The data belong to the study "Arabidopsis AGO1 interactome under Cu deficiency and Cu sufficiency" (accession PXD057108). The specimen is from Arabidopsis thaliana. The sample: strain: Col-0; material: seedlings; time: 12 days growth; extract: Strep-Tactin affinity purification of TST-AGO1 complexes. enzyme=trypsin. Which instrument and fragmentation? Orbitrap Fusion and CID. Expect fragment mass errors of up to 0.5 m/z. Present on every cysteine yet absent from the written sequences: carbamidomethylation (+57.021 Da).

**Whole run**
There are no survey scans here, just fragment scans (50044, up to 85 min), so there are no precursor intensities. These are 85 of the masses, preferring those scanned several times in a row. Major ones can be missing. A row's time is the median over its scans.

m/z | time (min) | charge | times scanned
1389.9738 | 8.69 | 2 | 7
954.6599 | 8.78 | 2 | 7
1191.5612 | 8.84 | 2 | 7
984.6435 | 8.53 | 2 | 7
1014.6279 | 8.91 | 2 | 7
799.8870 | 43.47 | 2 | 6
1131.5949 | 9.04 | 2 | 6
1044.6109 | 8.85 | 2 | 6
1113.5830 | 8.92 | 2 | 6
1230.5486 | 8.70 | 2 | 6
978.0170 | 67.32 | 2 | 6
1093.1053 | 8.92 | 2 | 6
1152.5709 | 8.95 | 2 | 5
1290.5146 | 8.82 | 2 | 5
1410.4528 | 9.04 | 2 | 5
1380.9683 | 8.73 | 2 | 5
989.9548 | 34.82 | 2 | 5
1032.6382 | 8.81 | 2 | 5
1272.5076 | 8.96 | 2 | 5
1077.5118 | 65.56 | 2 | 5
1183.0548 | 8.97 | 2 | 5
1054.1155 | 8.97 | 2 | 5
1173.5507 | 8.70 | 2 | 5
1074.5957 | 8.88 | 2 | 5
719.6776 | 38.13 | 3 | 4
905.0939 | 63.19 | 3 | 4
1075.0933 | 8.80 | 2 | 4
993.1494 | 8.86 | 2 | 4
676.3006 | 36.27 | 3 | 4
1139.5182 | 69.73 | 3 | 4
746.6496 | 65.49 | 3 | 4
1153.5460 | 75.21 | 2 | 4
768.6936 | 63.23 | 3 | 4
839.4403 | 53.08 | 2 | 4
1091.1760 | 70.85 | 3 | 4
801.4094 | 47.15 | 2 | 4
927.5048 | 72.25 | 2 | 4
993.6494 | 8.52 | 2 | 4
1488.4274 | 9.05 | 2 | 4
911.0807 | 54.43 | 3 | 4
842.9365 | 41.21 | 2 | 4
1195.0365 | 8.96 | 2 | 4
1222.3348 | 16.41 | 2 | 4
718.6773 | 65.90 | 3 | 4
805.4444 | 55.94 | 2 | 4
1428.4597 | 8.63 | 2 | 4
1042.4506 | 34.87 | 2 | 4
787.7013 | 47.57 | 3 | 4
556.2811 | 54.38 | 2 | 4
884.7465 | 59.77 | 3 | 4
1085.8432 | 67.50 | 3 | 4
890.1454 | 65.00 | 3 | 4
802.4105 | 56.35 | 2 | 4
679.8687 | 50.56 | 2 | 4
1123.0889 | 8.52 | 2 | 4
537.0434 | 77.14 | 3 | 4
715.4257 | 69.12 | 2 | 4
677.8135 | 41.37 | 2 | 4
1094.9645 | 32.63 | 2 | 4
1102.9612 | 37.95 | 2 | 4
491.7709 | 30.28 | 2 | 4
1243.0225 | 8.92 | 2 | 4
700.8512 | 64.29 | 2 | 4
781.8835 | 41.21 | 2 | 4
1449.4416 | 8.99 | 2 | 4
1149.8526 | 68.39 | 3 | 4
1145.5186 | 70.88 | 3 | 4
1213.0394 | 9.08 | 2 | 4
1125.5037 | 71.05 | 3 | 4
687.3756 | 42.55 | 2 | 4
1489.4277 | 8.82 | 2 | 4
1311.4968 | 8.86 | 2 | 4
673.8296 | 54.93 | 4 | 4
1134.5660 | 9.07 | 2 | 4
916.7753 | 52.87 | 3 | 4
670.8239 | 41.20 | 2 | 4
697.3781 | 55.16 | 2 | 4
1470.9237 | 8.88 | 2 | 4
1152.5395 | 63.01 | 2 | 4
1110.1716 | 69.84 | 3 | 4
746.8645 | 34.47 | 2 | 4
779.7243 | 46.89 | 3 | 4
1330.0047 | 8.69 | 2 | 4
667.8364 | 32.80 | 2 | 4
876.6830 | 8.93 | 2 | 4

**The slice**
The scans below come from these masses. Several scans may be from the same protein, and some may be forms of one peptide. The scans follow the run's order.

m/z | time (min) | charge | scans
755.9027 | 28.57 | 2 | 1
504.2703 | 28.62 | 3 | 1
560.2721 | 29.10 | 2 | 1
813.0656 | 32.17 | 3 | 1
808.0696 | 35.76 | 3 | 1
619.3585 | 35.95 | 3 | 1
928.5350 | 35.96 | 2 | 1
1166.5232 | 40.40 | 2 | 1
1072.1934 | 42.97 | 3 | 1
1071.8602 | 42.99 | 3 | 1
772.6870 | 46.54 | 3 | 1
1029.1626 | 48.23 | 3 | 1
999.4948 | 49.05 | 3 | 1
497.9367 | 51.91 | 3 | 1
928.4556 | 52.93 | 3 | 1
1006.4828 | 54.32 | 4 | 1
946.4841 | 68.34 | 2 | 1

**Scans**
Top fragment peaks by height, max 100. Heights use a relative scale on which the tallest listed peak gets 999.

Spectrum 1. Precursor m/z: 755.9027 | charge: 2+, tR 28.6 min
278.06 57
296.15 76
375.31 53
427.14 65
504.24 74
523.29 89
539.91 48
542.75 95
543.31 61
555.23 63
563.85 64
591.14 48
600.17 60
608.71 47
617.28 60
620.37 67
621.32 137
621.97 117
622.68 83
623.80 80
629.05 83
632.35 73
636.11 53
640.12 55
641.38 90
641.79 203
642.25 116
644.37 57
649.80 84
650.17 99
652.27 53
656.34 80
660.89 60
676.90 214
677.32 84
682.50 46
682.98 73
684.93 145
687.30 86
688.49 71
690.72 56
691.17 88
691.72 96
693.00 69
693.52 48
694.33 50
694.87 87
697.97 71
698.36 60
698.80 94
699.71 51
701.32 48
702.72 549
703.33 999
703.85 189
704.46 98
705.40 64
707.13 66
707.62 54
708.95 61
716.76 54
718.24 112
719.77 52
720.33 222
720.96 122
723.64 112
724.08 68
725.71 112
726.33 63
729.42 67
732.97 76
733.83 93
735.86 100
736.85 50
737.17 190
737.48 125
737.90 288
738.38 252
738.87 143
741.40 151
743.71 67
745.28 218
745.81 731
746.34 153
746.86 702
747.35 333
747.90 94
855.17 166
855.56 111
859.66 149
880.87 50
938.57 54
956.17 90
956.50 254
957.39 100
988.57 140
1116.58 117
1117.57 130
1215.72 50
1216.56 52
Call: SAHVQELNKELSR
ID confidence: secure, 99%
Source protein: Protein BLISTER (BLI, Q9LIQ9)
Marked peaks:
375.31	y3
504.24	y4
632.35	y5
859.66	y7
988.57	y8
1116.58	y9
1215.72	y10
676.90	y11++
296.15	b3
523.29	b5
652.27	b6
729.42	y6-NH3
278.06	b3-H2O
747.35	precursor-H2O++

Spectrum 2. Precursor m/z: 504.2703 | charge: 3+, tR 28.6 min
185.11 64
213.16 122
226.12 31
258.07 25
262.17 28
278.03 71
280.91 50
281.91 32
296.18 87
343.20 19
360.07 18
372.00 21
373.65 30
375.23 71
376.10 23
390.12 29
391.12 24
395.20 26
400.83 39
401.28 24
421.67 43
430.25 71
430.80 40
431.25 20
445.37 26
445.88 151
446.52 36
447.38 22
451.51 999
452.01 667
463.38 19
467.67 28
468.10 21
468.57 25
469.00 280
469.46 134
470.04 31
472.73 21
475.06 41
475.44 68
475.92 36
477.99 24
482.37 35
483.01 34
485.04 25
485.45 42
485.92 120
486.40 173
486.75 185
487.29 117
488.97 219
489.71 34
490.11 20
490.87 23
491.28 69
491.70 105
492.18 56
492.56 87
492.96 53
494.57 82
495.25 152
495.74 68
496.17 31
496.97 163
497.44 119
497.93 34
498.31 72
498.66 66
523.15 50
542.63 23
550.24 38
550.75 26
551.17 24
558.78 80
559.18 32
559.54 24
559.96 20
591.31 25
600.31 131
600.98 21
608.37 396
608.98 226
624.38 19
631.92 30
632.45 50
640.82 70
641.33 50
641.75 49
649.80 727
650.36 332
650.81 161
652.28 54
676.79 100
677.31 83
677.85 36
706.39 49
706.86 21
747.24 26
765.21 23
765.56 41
The same neutral mass as scan 1, at another charge and at about the same time. Shared peaks include scan 1's b3, b6, y3, y5 and y11++.
Call: SAHVQELNKELSR
ID confidence: secure, 99%
Source protein: Protein BLISTER (BLI, Q9LIQ9)
Marked peaks:
375.23	y3
632.45	y5
608.37	y10++
676.79	y11++
451.51	y11+++
296.18	b3
395.20	b4
652.28	b6
485.92	y8-H2O++
376.10	y3 isotope

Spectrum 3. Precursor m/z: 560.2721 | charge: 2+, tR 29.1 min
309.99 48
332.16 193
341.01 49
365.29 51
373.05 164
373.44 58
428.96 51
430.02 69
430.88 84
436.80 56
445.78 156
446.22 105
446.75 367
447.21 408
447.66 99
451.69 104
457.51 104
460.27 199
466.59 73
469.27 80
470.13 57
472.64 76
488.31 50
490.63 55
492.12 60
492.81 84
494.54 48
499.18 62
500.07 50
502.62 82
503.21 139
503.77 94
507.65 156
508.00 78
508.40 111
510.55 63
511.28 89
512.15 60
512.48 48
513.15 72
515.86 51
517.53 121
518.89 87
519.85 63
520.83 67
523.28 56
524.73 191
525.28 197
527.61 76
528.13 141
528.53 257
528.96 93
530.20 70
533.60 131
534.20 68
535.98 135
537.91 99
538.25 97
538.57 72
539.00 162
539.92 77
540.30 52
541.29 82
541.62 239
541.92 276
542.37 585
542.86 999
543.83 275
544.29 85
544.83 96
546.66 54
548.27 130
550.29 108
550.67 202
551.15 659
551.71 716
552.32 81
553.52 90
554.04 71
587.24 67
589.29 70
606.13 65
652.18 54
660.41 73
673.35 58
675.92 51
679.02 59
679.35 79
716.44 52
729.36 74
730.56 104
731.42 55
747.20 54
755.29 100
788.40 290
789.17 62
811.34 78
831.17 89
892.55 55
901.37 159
Call: M[+15.9949]AIDNVSPEK
ID confidence: secure, 98%
Source protein: Protein BLISTER (BLI, Q9LIQ9)
Marked peaks:
460.27	y4
673.35	y6
788.40	y7
901.37	y8
332.16	b3
447.21	b4
541.29	y5-H2O
729.36	b7-H2O
551.15	precursor-H2O++

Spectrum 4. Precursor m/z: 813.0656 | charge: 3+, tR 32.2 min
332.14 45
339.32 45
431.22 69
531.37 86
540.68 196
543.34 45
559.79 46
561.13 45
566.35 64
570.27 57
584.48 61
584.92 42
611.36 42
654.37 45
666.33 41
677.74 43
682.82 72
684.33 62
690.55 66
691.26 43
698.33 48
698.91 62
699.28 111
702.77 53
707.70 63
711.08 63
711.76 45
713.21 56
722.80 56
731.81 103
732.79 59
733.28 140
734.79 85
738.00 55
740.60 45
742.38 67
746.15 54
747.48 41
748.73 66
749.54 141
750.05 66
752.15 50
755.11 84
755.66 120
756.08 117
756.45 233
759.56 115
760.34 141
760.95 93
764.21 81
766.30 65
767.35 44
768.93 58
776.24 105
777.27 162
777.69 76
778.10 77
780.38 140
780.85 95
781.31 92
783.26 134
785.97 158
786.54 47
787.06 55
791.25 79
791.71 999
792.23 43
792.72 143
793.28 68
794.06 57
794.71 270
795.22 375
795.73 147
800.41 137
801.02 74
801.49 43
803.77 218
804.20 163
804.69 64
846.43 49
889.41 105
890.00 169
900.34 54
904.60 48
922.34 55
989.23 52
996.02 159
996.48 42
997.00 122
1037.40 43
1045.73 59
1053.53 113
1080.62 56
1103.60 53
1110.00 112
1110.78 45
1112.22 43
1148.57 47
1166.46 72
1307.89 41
Call: M[+15.9949]AIDNVSPEKQQPDTHVVQER
ID confidence: probable, 90%
Source protein: Protein BLISTER (BLI, Q9LIQ9)
Marked peaks:
531.37	y4
1080.62	y9
540.68	y9++
733.28	y12++
889.41	y15++
996.02	y17++
1053.53	y18++
1110.00	y19++
764.21	y20+++
332.14	b3
561.13	b5
747.48	b7
755.11	b20+++

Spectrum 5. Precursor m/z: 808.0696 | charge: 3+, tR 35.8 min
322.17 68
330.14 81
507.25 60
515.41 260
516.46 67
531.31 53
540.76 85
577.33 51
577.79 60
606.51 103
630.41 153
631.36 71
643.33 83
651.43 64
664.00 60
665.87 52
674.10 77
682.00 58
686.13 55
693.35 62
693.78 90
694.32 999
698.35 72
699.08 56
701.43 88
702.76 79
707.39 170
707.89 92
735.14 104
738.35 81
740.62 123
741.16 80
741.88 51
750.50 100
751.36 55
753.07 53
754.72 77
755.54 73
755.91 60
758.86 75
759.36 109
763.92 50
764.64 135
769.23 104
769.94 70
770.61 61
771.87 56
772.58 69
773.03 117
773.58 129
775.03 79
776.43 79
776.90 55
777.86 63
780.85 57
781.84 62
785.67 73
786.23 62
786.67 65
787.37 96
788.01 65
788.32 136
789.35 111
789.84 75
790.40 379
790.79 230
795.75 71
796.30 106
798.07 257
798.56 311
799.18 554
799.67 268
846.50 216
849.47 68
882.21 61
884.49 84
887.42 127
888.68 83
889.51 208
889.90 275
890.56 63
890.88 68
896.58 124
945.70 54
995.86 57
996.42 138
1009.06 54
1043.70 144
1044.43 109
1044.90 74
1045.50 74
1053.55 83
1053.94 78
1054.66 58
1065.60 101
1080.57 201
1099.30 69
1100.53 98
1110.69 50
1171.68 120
Call: no confident match

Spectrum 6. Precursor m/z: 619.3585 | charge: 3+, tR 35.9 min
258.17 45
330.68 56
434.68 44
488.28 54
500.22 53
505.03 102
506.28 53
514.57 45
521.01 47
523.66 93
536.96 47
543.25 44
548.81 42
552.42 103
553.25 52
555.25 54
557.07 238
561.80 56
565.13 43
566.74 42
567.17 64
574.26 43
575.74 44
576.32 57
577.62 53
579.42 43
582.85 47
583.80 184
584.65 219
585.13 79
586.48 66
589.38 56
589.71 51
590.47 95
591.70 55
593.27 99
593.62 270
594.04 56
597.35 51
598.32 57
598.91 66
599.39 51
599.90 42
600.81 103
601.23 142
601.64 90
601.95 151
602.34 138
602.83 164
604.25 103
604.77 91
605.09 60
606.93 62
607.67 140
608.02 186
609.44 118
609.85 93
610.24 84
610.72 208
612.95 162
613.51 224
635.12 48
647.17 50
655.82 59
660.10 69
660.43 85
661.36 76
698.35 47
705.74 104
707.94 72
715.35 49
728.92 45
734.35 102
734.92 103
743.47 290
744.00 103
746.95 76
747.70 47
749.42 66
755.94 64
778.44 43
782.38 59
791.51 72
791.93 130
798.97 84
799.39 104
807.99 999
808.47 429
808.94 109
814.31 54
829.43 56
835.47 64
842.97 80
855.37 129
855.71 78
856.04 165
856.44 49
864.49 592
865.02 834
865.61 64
Call: KLEAQTQRLELVTAQK
ID confidence: secure, 99%
Source protein: Protein BLISTER (BLI, Q9LIQ9)
Marked peaks:
593.62	y10++
743.47	y13++
807.99	y14++
864.49	y15++
799.39	b7
705.74	b12++
613.51	precursor-H2O+++

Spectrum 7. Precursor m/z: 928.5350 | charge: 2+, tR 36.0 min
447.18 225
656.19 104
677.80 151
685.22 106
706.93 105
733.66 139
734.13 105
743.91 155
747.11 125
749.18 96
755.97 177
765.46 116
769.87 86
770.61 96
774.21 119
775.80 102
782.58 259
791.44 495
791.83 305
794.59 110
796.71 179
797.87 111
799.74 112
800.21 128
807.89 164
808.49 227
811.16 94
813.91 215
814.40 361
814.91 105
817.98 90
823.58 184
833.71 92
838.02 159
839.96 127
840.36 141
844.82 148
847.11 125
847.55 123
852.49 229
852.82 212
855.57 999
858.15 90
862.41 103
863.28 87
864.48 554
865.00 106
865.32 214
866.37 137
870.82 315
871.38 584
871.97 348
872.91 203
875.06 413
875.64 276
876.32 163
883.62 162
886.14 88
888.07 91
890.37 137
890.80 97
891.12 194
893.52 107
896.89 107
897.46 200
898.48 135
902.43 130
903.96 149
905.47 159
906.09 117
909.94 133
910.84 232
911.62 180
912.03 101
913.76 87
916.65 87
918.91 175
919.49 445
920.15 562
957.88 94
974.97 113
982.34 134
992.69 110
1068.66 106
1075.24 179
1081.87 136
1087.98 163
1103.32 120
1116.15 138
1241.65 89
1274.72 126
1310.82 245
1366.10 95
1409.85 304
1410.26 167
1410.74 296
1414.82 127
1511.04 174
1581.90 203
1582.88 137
Call: KLEAQTQRLELVTAQK
ID confidence: secure, 99%
Source protein: Protein BLISTER (BLI, Q9LIQ9)
Marked peaks:
447.18	y4
1414.82	y12
864.48	y15++
1068.66	b9
1310.82	b11
1409.85	b12
1511.04	b13
1581.90	b14
791.44	b14++
855.57	b15++ or y15-H2O++
919.49	precursor-H2O++
1582.88	b14 isotope

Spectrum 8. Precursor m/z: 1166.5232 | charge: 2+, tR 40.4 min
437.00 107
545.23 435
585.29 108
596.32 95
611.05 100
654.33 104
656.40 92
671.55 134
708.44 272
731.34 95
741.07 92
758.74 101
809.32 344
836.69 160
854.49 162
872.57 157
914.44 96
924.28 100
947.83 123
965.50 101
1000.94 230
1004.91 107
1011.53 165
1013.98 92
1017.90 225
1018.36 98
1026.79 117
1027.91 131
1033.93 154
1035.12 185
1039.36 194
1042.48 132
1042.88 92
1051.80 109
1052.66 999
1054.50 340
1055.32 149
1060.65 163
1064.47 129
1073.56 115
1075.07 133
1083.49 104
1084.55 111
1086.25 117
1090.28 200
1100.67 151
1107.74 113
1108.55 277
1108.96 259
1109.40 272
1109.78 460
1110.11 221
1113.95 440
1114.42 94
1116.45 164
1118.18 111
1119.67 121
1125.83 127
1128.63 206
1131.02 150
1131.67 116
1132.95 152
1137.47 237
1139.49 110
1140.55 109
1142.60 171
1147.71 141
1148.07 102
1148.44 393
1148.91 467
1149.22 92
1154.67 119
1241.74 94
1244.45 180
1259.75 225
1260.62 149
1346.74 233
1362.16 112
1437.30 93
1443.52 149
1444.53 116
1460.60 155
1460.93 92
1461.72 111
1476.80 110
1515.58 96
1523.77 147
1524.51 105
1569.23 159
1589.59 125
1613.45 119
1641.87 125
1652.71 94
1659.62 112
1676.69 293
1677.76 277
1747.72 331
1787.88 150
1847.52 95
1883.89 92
Call: ALAESLASENSSM[+15.9949]TDTYNQQR
ID confidence: secure, 99%
Source protein: Protein BLISTER (BLI, Q9LIQ9)
Marked peaks:
545.23	y4
708.44	y5
809.32	y6
924.28	y7
1346.74	y11
1460.60	y12
1589.59	y13
1676.69	y14
1747.72	y15
1131.02	y20++
585.29	b6
656.40	b7
872.57	b9
1073.56	b11
1523.77	b15
1787.88	b17
1659.62	y14-NH3
854.49	b9-H2O
1142.60	b12-H2O
1883.89	b18-H2O
1677.76	y14 isotope

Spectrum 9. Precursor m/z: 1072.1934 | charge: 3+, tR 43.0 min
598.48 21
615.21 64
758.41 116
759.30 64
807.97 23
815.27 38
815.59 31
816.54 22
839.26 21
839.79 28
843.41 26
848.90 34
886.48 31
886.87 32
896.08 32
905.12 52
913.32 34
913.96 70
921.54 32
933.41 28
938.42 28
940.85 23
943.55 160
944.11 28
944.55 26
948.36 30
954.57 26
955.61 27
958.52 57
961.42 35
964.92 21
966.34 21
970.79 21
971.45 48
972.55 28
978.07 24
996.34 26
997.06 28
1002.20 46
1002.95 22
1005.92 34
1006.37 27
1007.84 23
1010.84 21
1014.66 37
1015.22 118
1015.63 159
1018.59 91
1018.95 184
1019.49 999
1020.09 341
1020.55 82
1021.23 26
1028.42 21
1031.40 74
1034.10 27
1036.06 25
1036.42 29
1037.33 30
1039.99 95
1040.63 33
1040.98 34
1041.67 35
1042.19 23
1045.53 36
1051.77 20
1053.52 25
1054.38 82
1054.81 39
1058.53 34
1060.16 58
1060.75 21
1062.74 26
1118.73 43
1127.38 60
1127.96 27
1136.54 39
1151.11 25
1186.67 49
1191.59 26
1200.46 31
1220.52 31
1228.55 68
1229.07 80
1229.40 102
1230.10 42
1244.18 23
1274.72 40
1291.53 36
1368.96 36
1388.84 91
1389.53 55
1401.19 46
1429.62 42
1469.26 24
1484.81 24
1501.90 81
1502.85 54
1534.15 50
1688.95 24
Call: KASQN[+0.9840]TQPVDNSQQSVIDSDGAGASISNGPLK
ID confidence: outside chance, 30%
Also possible: KASQNTQPVDN[+0.9840]SQQSVIDSDGAGASISNGPLK [outside chance, 20%]; KASQ[+0.9840]NTQPVDNSQQSVIDSDGAGASISNGPLK [outside chance, 20%]; KASQNTQ[+0.9840]PVDNSQQSVIDSDGAGASISNGPLK [outside chance, 15%]; none of these [outside chance, 15%]
Source protein: Protein BLISTER (BLI, Q9LIQ9)
Marked peaks for the leading candidate:
815.59	y8
886.48	y9
943.55	y10
1014.66	y11
1186.67	y13
1388.84	y15
1501.90	y16
955.61	b9
1015.22	b19++
1054.38	y12-NH3
1502.85	y16 isotope

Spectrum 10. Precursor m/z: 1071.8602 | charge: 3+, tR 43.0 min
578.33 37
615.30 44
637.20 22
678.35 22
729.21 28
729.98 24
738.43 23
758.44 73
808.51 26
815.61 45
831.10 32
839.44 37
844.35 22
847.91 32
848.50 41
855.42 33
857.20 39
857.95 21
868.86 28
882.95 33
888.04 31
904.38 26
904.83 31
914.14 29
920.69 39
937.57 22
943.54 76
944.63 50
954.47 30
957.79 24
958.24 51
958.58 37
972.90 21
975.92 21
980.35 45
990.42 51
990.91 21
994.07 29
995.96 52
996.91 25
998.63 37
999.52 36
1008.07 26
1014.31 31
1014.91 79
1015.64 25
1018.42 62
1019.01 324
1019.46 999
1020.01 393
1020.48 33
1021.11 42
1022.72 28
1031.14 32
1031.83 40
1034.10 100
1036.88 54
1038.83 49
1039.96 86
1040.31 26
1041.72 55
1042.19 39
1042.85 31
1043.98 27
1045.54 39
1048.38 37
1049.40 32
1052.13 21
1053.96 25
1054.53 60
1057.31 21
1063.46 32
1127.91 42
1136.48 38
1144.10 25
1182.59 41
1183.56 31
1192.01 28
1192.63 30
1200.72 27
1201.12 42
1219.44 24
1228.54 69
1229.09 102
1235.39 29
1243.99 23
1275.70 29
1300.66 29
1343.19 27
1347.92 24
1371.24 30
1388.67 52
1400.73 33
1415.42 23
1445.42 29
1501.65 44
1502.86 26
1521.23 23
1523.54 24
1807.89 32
Call: KASQNTQPVDNSQQSVIDSDGAGASISNGPLK
ID confidence: secure, 99%
Source protein: Protein BLISTER (BLI, Q9LIQ9)
Marked peaks:
615.30	y6
815.61	y8
943.54	y10
1388.67	y15
1229.09	y25++
758.44	b7
855.42	b8
954.47	b9
944.63	y10 isotope

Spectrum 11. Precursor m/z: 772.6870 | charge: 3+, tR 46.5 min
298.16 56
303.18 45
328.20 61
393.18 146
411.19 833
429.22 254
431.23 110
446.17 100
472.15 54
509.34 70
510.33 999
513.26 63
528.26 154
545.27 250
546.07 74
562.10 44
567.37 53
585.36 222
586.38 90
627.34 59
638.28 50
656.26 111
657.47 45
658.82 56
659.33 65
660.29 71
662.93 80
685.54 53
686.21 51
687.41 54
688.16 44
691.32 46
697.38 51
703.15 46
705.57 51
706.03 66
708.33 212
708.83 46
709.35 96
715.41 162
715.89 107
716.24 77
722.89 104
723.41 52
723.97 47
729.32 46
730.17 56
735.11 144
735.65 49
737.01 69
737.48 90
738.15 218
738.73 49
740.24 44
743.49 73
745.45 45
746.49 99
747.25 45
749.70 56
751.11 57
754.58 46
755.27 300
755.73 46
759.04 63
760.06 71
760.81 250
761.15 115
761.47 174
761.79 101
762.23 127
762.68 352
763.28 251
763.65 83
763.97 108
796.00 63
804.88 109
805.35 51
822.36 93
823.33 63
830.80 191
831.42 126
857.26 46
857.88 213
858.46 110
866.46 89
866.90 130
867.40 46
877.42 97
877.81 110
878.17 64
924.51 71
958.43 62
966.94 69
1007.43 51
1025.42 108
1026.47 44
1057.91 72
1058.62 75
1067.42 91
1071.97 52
Relative to scan 8, this peptide measures about 15.99 Da lighter. Recurring here: that scan's b6, b7, y4, y5 and y7.
Call: ALAESLASENSSMTDTYNQQR
ID confidence: secure, 99%
Source protein: Protein BLISTER (BLI, Q9LIQ9)
Marked peaks:
303.18	y2
431.23	y3
545.27	y4
708.33	y5
924.51	y7
1025.42	y8
722.89	y12++
830.80	y14++
866.46	y15++
472.15	b5
585.36	b6
656.26	b7
804.88	b16++
691.32	y5-NH3
877.42	b17-H2O++
715.41	a8
528.26	y4-NH3 or b11-H2O++
546.07	y4 isotope
586.38	b6 isotope
1026.47	y8 isotope

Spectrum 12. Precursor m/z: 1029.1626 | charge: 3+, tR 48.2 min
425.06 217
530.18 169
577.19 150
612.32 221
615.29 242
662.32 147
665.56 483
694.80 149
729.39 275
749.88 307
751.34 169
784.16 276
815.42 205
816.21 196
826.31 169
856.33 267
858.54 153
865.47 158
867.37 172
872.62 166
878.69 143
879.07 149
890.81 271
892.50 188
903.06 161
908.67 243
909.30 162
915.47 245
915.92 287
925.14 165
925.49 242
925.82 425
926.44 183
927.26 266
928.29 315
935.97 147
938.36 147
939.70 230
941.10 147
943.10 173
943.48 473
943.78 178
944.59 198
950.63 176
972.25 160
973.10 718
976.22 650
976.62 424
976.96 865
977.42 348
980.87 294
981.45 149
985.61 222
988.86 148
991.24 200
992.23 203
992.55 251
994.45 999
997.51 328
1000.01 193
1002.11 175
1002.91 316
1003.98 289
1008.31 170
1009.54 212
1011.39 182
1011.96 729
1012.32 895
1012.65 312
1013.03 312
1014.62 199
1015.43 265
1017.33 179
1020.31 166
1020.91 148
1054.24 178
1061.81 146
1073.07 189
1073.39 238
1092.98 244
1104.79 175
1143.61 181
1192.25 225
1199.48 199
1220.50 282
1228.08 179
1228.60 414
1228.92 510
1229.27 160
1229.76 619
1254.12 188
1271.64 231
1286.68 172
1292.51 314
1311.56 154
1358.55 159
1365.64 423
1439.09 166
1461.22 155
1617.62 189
Relative to scan 10, the neutral mass is about 128.09 Da lighter. Recurring here: scan 10's y6, y8, y10 and y25++. Shifted by that mass: scan 10's b9 to 826.31 (b8 here).
Call: ASQNTQPVDNSQQSVIDSDGAGASISNGPLK
ID confidence: probable, 90%
Source protein: Protein BLISTER (BLI, Q9LIQ9)
Marked peaks:
615.29	y6
815.42	y8
943.48	y10
1014.62	y11
694.80	y15++
751.34	y16++
908.67	y19++
1073.39	y22++
1228.92	y25++
1292.51	y26++
826.31	b8
950.63	b18++
925.49	y10-H2O
612.32	b6-H2O

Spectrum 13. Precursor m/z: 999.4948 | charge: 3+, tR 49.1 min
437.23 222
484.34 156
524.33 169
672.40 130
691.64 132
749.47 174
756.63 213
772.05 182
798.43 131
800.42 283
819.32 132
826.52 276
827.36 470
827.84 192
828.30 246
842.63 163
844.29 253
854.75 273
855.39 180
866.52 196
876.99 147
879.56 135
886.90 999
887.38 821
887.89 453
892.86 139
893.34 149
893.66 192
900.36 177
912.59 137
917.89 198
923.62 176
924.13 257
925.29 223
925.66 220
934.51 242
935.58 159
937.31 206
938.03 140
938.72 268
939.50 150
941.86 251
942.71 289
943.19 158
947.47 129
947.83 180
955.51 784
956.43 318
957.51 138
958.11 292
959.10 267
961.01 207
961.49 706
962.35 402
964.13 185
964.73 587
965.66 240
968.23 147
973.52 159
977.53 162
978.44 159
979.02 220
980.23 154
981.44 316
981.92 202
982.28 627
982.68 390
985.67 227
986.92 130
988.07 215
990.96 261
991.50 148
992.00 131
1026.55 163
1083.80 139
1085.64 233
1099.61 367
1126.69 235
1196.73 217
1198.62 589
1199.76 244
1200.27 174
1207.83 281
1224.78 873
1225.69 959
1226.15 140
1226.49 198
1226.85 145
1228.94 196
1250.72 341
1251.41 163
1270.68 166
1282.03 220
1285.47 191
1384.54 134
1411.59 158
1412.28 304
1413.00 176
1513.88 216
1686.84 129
Call: DLTVNTRPEVVPYSNIDKQSSESFDR
ID confidence: probable, 90%
Source protein: Protein BLISTER (BLI, Q9LIQ9)
Marked peaks:
437.23	y3
524.33	y4
827.36	y7
955.51	y8
1198.62	y10
886.90	y15++
961.49	y25+++
800.42	b7
1026.55	b9
1224.78	b11
900.36	b16++
1085.64	b19++
879.56	b8-H2O
956.43	y8 isotope
1199.76	y10 isotope

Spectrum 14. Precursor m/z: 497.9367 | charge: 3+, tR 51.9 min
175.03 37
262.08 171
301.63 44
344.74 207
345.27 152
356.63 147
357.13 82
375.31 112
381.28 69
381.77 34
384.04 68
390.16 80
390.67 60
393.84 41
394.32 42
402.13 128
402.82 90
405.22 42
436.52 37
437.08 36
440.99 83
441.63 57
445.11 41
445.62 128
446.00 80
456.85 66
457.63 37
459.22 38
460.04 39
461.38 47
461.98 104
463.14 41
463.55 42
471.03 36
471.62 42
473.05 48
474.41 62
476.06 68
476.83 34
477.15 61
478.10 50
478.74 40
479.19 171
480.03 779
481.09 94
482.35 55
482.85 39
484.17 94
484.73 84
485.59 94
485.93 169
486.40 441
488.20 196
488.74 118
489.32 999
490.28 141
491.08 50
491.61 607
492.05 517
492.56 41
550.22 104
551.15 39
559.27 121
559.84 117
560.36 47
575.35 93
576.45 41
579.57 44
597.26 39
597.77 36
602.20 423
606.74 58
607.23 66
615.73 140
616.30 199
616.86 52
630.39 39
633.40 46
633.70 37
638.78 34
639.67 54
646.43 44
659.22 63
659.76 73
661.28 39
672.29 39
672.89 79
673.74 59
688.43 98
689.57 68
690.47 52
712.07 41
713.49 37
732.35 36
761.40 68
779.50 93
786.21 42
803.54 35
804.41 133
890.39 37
Call: SRPSFLDSLNISR
ID confidence: secure, 99%
Source protein: Protein BLISTER (BLI, Q9LIQ9)
Marked peaks:
175.03	y1
262.08	y2
375.31	y3
489.32	y4
602.20	y5
804.41	y7
575.35	b5
688.43	b6
344.74	b6++
803.54	b7
402.13	b7++
890.39	b8
445.62	b8++
559.27	b10++
357.13	y3-H2O
615.73	b11++ or y11-H2O++
492.05	precursor-H2O+++
490.28	y4 isotope

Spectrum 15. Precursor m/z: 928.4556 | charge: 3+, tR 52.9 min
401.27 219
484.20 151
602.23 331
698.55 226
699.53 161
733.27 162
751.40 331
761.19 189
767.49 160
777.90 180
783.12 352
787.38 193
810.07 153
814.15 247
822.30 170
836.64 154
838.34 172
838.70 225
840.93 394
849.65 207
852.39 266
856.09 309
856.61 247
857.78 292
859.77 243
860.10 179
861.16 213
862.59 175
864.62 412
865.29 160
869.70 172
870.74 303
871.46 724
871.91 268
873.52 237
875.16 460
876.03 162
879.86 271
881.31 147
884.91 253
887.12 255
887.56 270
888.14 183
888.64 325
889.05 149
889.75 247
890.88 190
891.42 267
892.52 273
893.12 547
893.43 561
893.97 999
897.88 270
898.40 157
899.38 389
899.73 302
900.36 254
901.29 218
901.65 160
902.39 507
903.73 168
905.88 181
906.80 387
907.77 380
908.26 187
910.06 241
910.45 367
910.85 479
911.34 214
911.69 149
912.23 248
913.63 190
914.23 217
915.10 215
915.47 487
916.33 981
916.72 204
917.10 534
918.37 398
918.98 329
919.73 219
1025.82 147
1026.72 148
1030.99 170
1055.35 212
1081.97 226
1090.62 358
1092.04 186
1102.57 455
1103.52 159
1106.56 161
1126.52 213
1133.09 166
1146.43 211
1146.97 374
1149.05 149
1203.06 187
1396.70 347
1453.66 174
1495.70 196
Call: SRQDDGQESVGKVDFSNSLELIGSSK isolated at M+1
ID confidence: probable, 85%
Also possible: none of these [outside chance, 15%]
Source protein: Protein BLISTER (BLI, Q9LIQ9)
Marked peaks:
733.27	y7
1396.70	y13
1495.70	y14
840.93	y16++
602.23	b5
787.38	b7
916.33	b8
1102.57	b10
751.40	b14++
1025.82	b19++
1146.97	b21++
1203.06	b22++
898.40	b8-H2O
899.38	y25+++ or b8-NH3
1103.52	b10 isotope

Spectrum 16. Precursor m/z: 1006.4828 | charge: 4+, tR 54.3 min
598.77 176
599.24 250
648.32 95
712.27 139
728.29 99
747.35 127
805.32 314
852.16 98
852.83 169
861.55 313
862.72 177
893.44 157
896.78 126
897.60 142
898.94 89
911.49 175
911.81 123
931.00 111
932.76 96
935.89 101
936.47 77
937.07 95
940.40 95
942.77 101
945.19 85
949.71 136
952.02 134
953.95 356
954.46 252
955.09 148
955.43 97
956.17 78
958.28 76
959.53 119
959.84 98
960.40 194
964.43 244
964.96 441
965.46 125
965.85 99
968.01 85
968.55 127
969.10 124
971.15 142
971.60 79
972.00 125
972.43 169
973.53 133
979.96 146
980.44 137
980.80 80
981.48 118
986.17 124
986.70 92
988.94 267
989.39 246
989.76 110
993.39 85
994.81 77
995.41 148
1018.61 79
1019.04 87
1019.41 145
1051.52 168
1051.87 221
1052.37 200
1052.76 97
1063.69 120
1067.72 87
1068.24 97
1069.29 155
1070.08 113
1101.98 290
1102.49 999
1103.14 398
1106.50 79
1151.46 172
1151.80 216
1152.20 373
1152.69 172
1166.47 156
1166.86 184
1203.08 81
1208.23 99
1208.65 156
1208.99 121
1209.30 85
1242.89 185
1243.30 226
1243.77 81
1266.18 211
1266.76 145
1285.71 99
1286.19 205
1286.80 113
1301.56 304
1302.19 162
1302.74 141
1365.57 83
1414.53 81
Call: APETQYQHPEIQADLVTSSGSQLSGSDGFGPSYISGRR
ID confidence: probable, 90%
Source protein: Protein BLISTER (BLI, Q9LIQ9)
Marked peaks:
964.96	y19++
1051.52	y21++
1102.49	y22++
1151.80	y23++
1208.23	y24++
1301.56	y26++
1052.37	b9
805.32	b14++
861.55	b15++

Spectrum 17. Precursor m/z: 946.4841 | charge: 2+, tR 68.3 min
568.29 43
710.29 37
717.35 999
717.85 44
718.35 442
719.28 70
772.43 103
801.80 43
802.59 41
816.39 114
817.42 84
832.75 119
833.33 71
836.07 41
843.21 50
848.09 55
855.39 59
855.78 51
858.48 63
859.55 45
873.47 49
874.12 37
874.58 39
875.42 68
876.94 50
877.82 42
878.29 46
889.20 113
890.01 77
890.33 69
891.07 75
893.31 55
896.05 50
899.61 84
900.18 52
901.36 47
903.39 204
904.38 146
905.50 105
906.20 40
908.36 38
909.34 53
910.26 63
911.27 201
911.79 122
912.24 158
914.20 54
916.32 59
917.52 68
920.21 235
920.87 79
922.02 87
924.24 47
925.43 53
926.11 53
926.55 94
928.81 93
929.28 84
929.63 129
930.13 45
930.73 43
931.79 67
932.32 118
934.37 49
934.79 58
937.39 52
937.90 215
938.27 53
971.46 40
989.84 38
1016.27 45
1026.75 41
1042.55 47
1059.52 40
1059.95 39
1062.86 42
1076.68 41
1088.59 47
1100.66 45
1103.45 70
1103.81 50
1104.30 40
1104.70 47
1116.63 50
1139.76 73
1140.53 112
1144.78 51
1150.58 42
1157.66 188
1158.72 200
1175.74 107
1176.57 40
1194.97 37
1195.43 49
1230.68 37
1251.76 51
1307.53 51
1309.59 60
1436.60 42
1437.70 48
Call: QLTLEGFSLSVPADQMR
ID confidence: probable, 90%
Source protein: Protein BLISTER (BLI, Q9LIQ9)
Marked peaks:
717.35	y6
816.39	y7
903.39	y8
1436.60	y13
1076.68	b10
1175.74	b11
568.29	b5-NH3
772.43	b7-NH3
858.48	b8-H2O
971.46	b9-H2O
1059.52	b10-NH3
1157.66	b11-H2O
1158.72	b11-NH3
904.38	y8 isotope
1176.57	b11 isotope

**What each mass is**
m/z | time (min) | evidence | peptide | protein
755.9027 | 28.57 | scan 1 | SAHVQELNKELSR | BLI
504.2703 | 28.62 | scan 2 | SAHVQELNKELSR | BLI
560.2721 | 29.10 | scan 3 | M[+15.9949]AIDNVSPEK | BLI
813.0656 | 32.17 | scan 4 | M[+15.9949]AIDNVSPEKQQPDTHVVQER | BLI
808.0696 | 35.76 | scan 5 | unknown | -
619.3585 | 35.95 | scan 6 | KLEAQTQRLELVTAQK | BLI
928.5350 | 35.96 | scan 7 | KLEAQTQRLELVTAQK | BLI
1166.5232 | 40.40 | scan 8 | ALAESLASENSSM[+15.9949]TDTYNQQR | BLI
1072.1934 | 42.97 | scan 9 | KASQN[+0.9840]TQPVDNSQQSVIDSDGAGASISNGPLK (site uncertain) | BLI
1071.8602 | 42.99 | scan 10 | KASQNTQPVDNSQQSVIDSDGAGASISNGPLK | BLI
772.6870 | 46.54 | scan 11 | ALAESLASENSSMTDTYNQQR | BLI
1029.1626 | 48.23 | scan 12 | ASQNTQPVDNSQQSVIDSDGAGASISNGPLK | BLI
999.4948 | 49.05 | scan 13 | DLTVNTRPEVVPYSNIDKQSSESFDR | BLI
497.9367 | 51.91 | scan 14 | SRPSFLDSLNISR | BLI
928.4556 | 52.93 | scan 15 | SRQDDGQESVGKVDFSNSLELIGSSK isolated at M+1 | BLI
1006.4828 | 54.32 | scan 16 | APETQYQHPEIQADLVTSSGSQLSGSDGFGPSYISGRR | BLI
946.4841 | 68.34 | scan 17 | QLTLEGFSLSVPADQMR | BLI

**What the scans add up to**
- Scans 1, 2, 3, 4, 6, 7, 8, 9, 10, 11, 12, 13, 14, 15, 16 and 17: 12 peptides of Protein BLISTER (BLI, Q9LIQ9). These scans cover residues 34-65, 98-149, 260-310, 385-405, 584-600 and 630-679 of its 714 residues.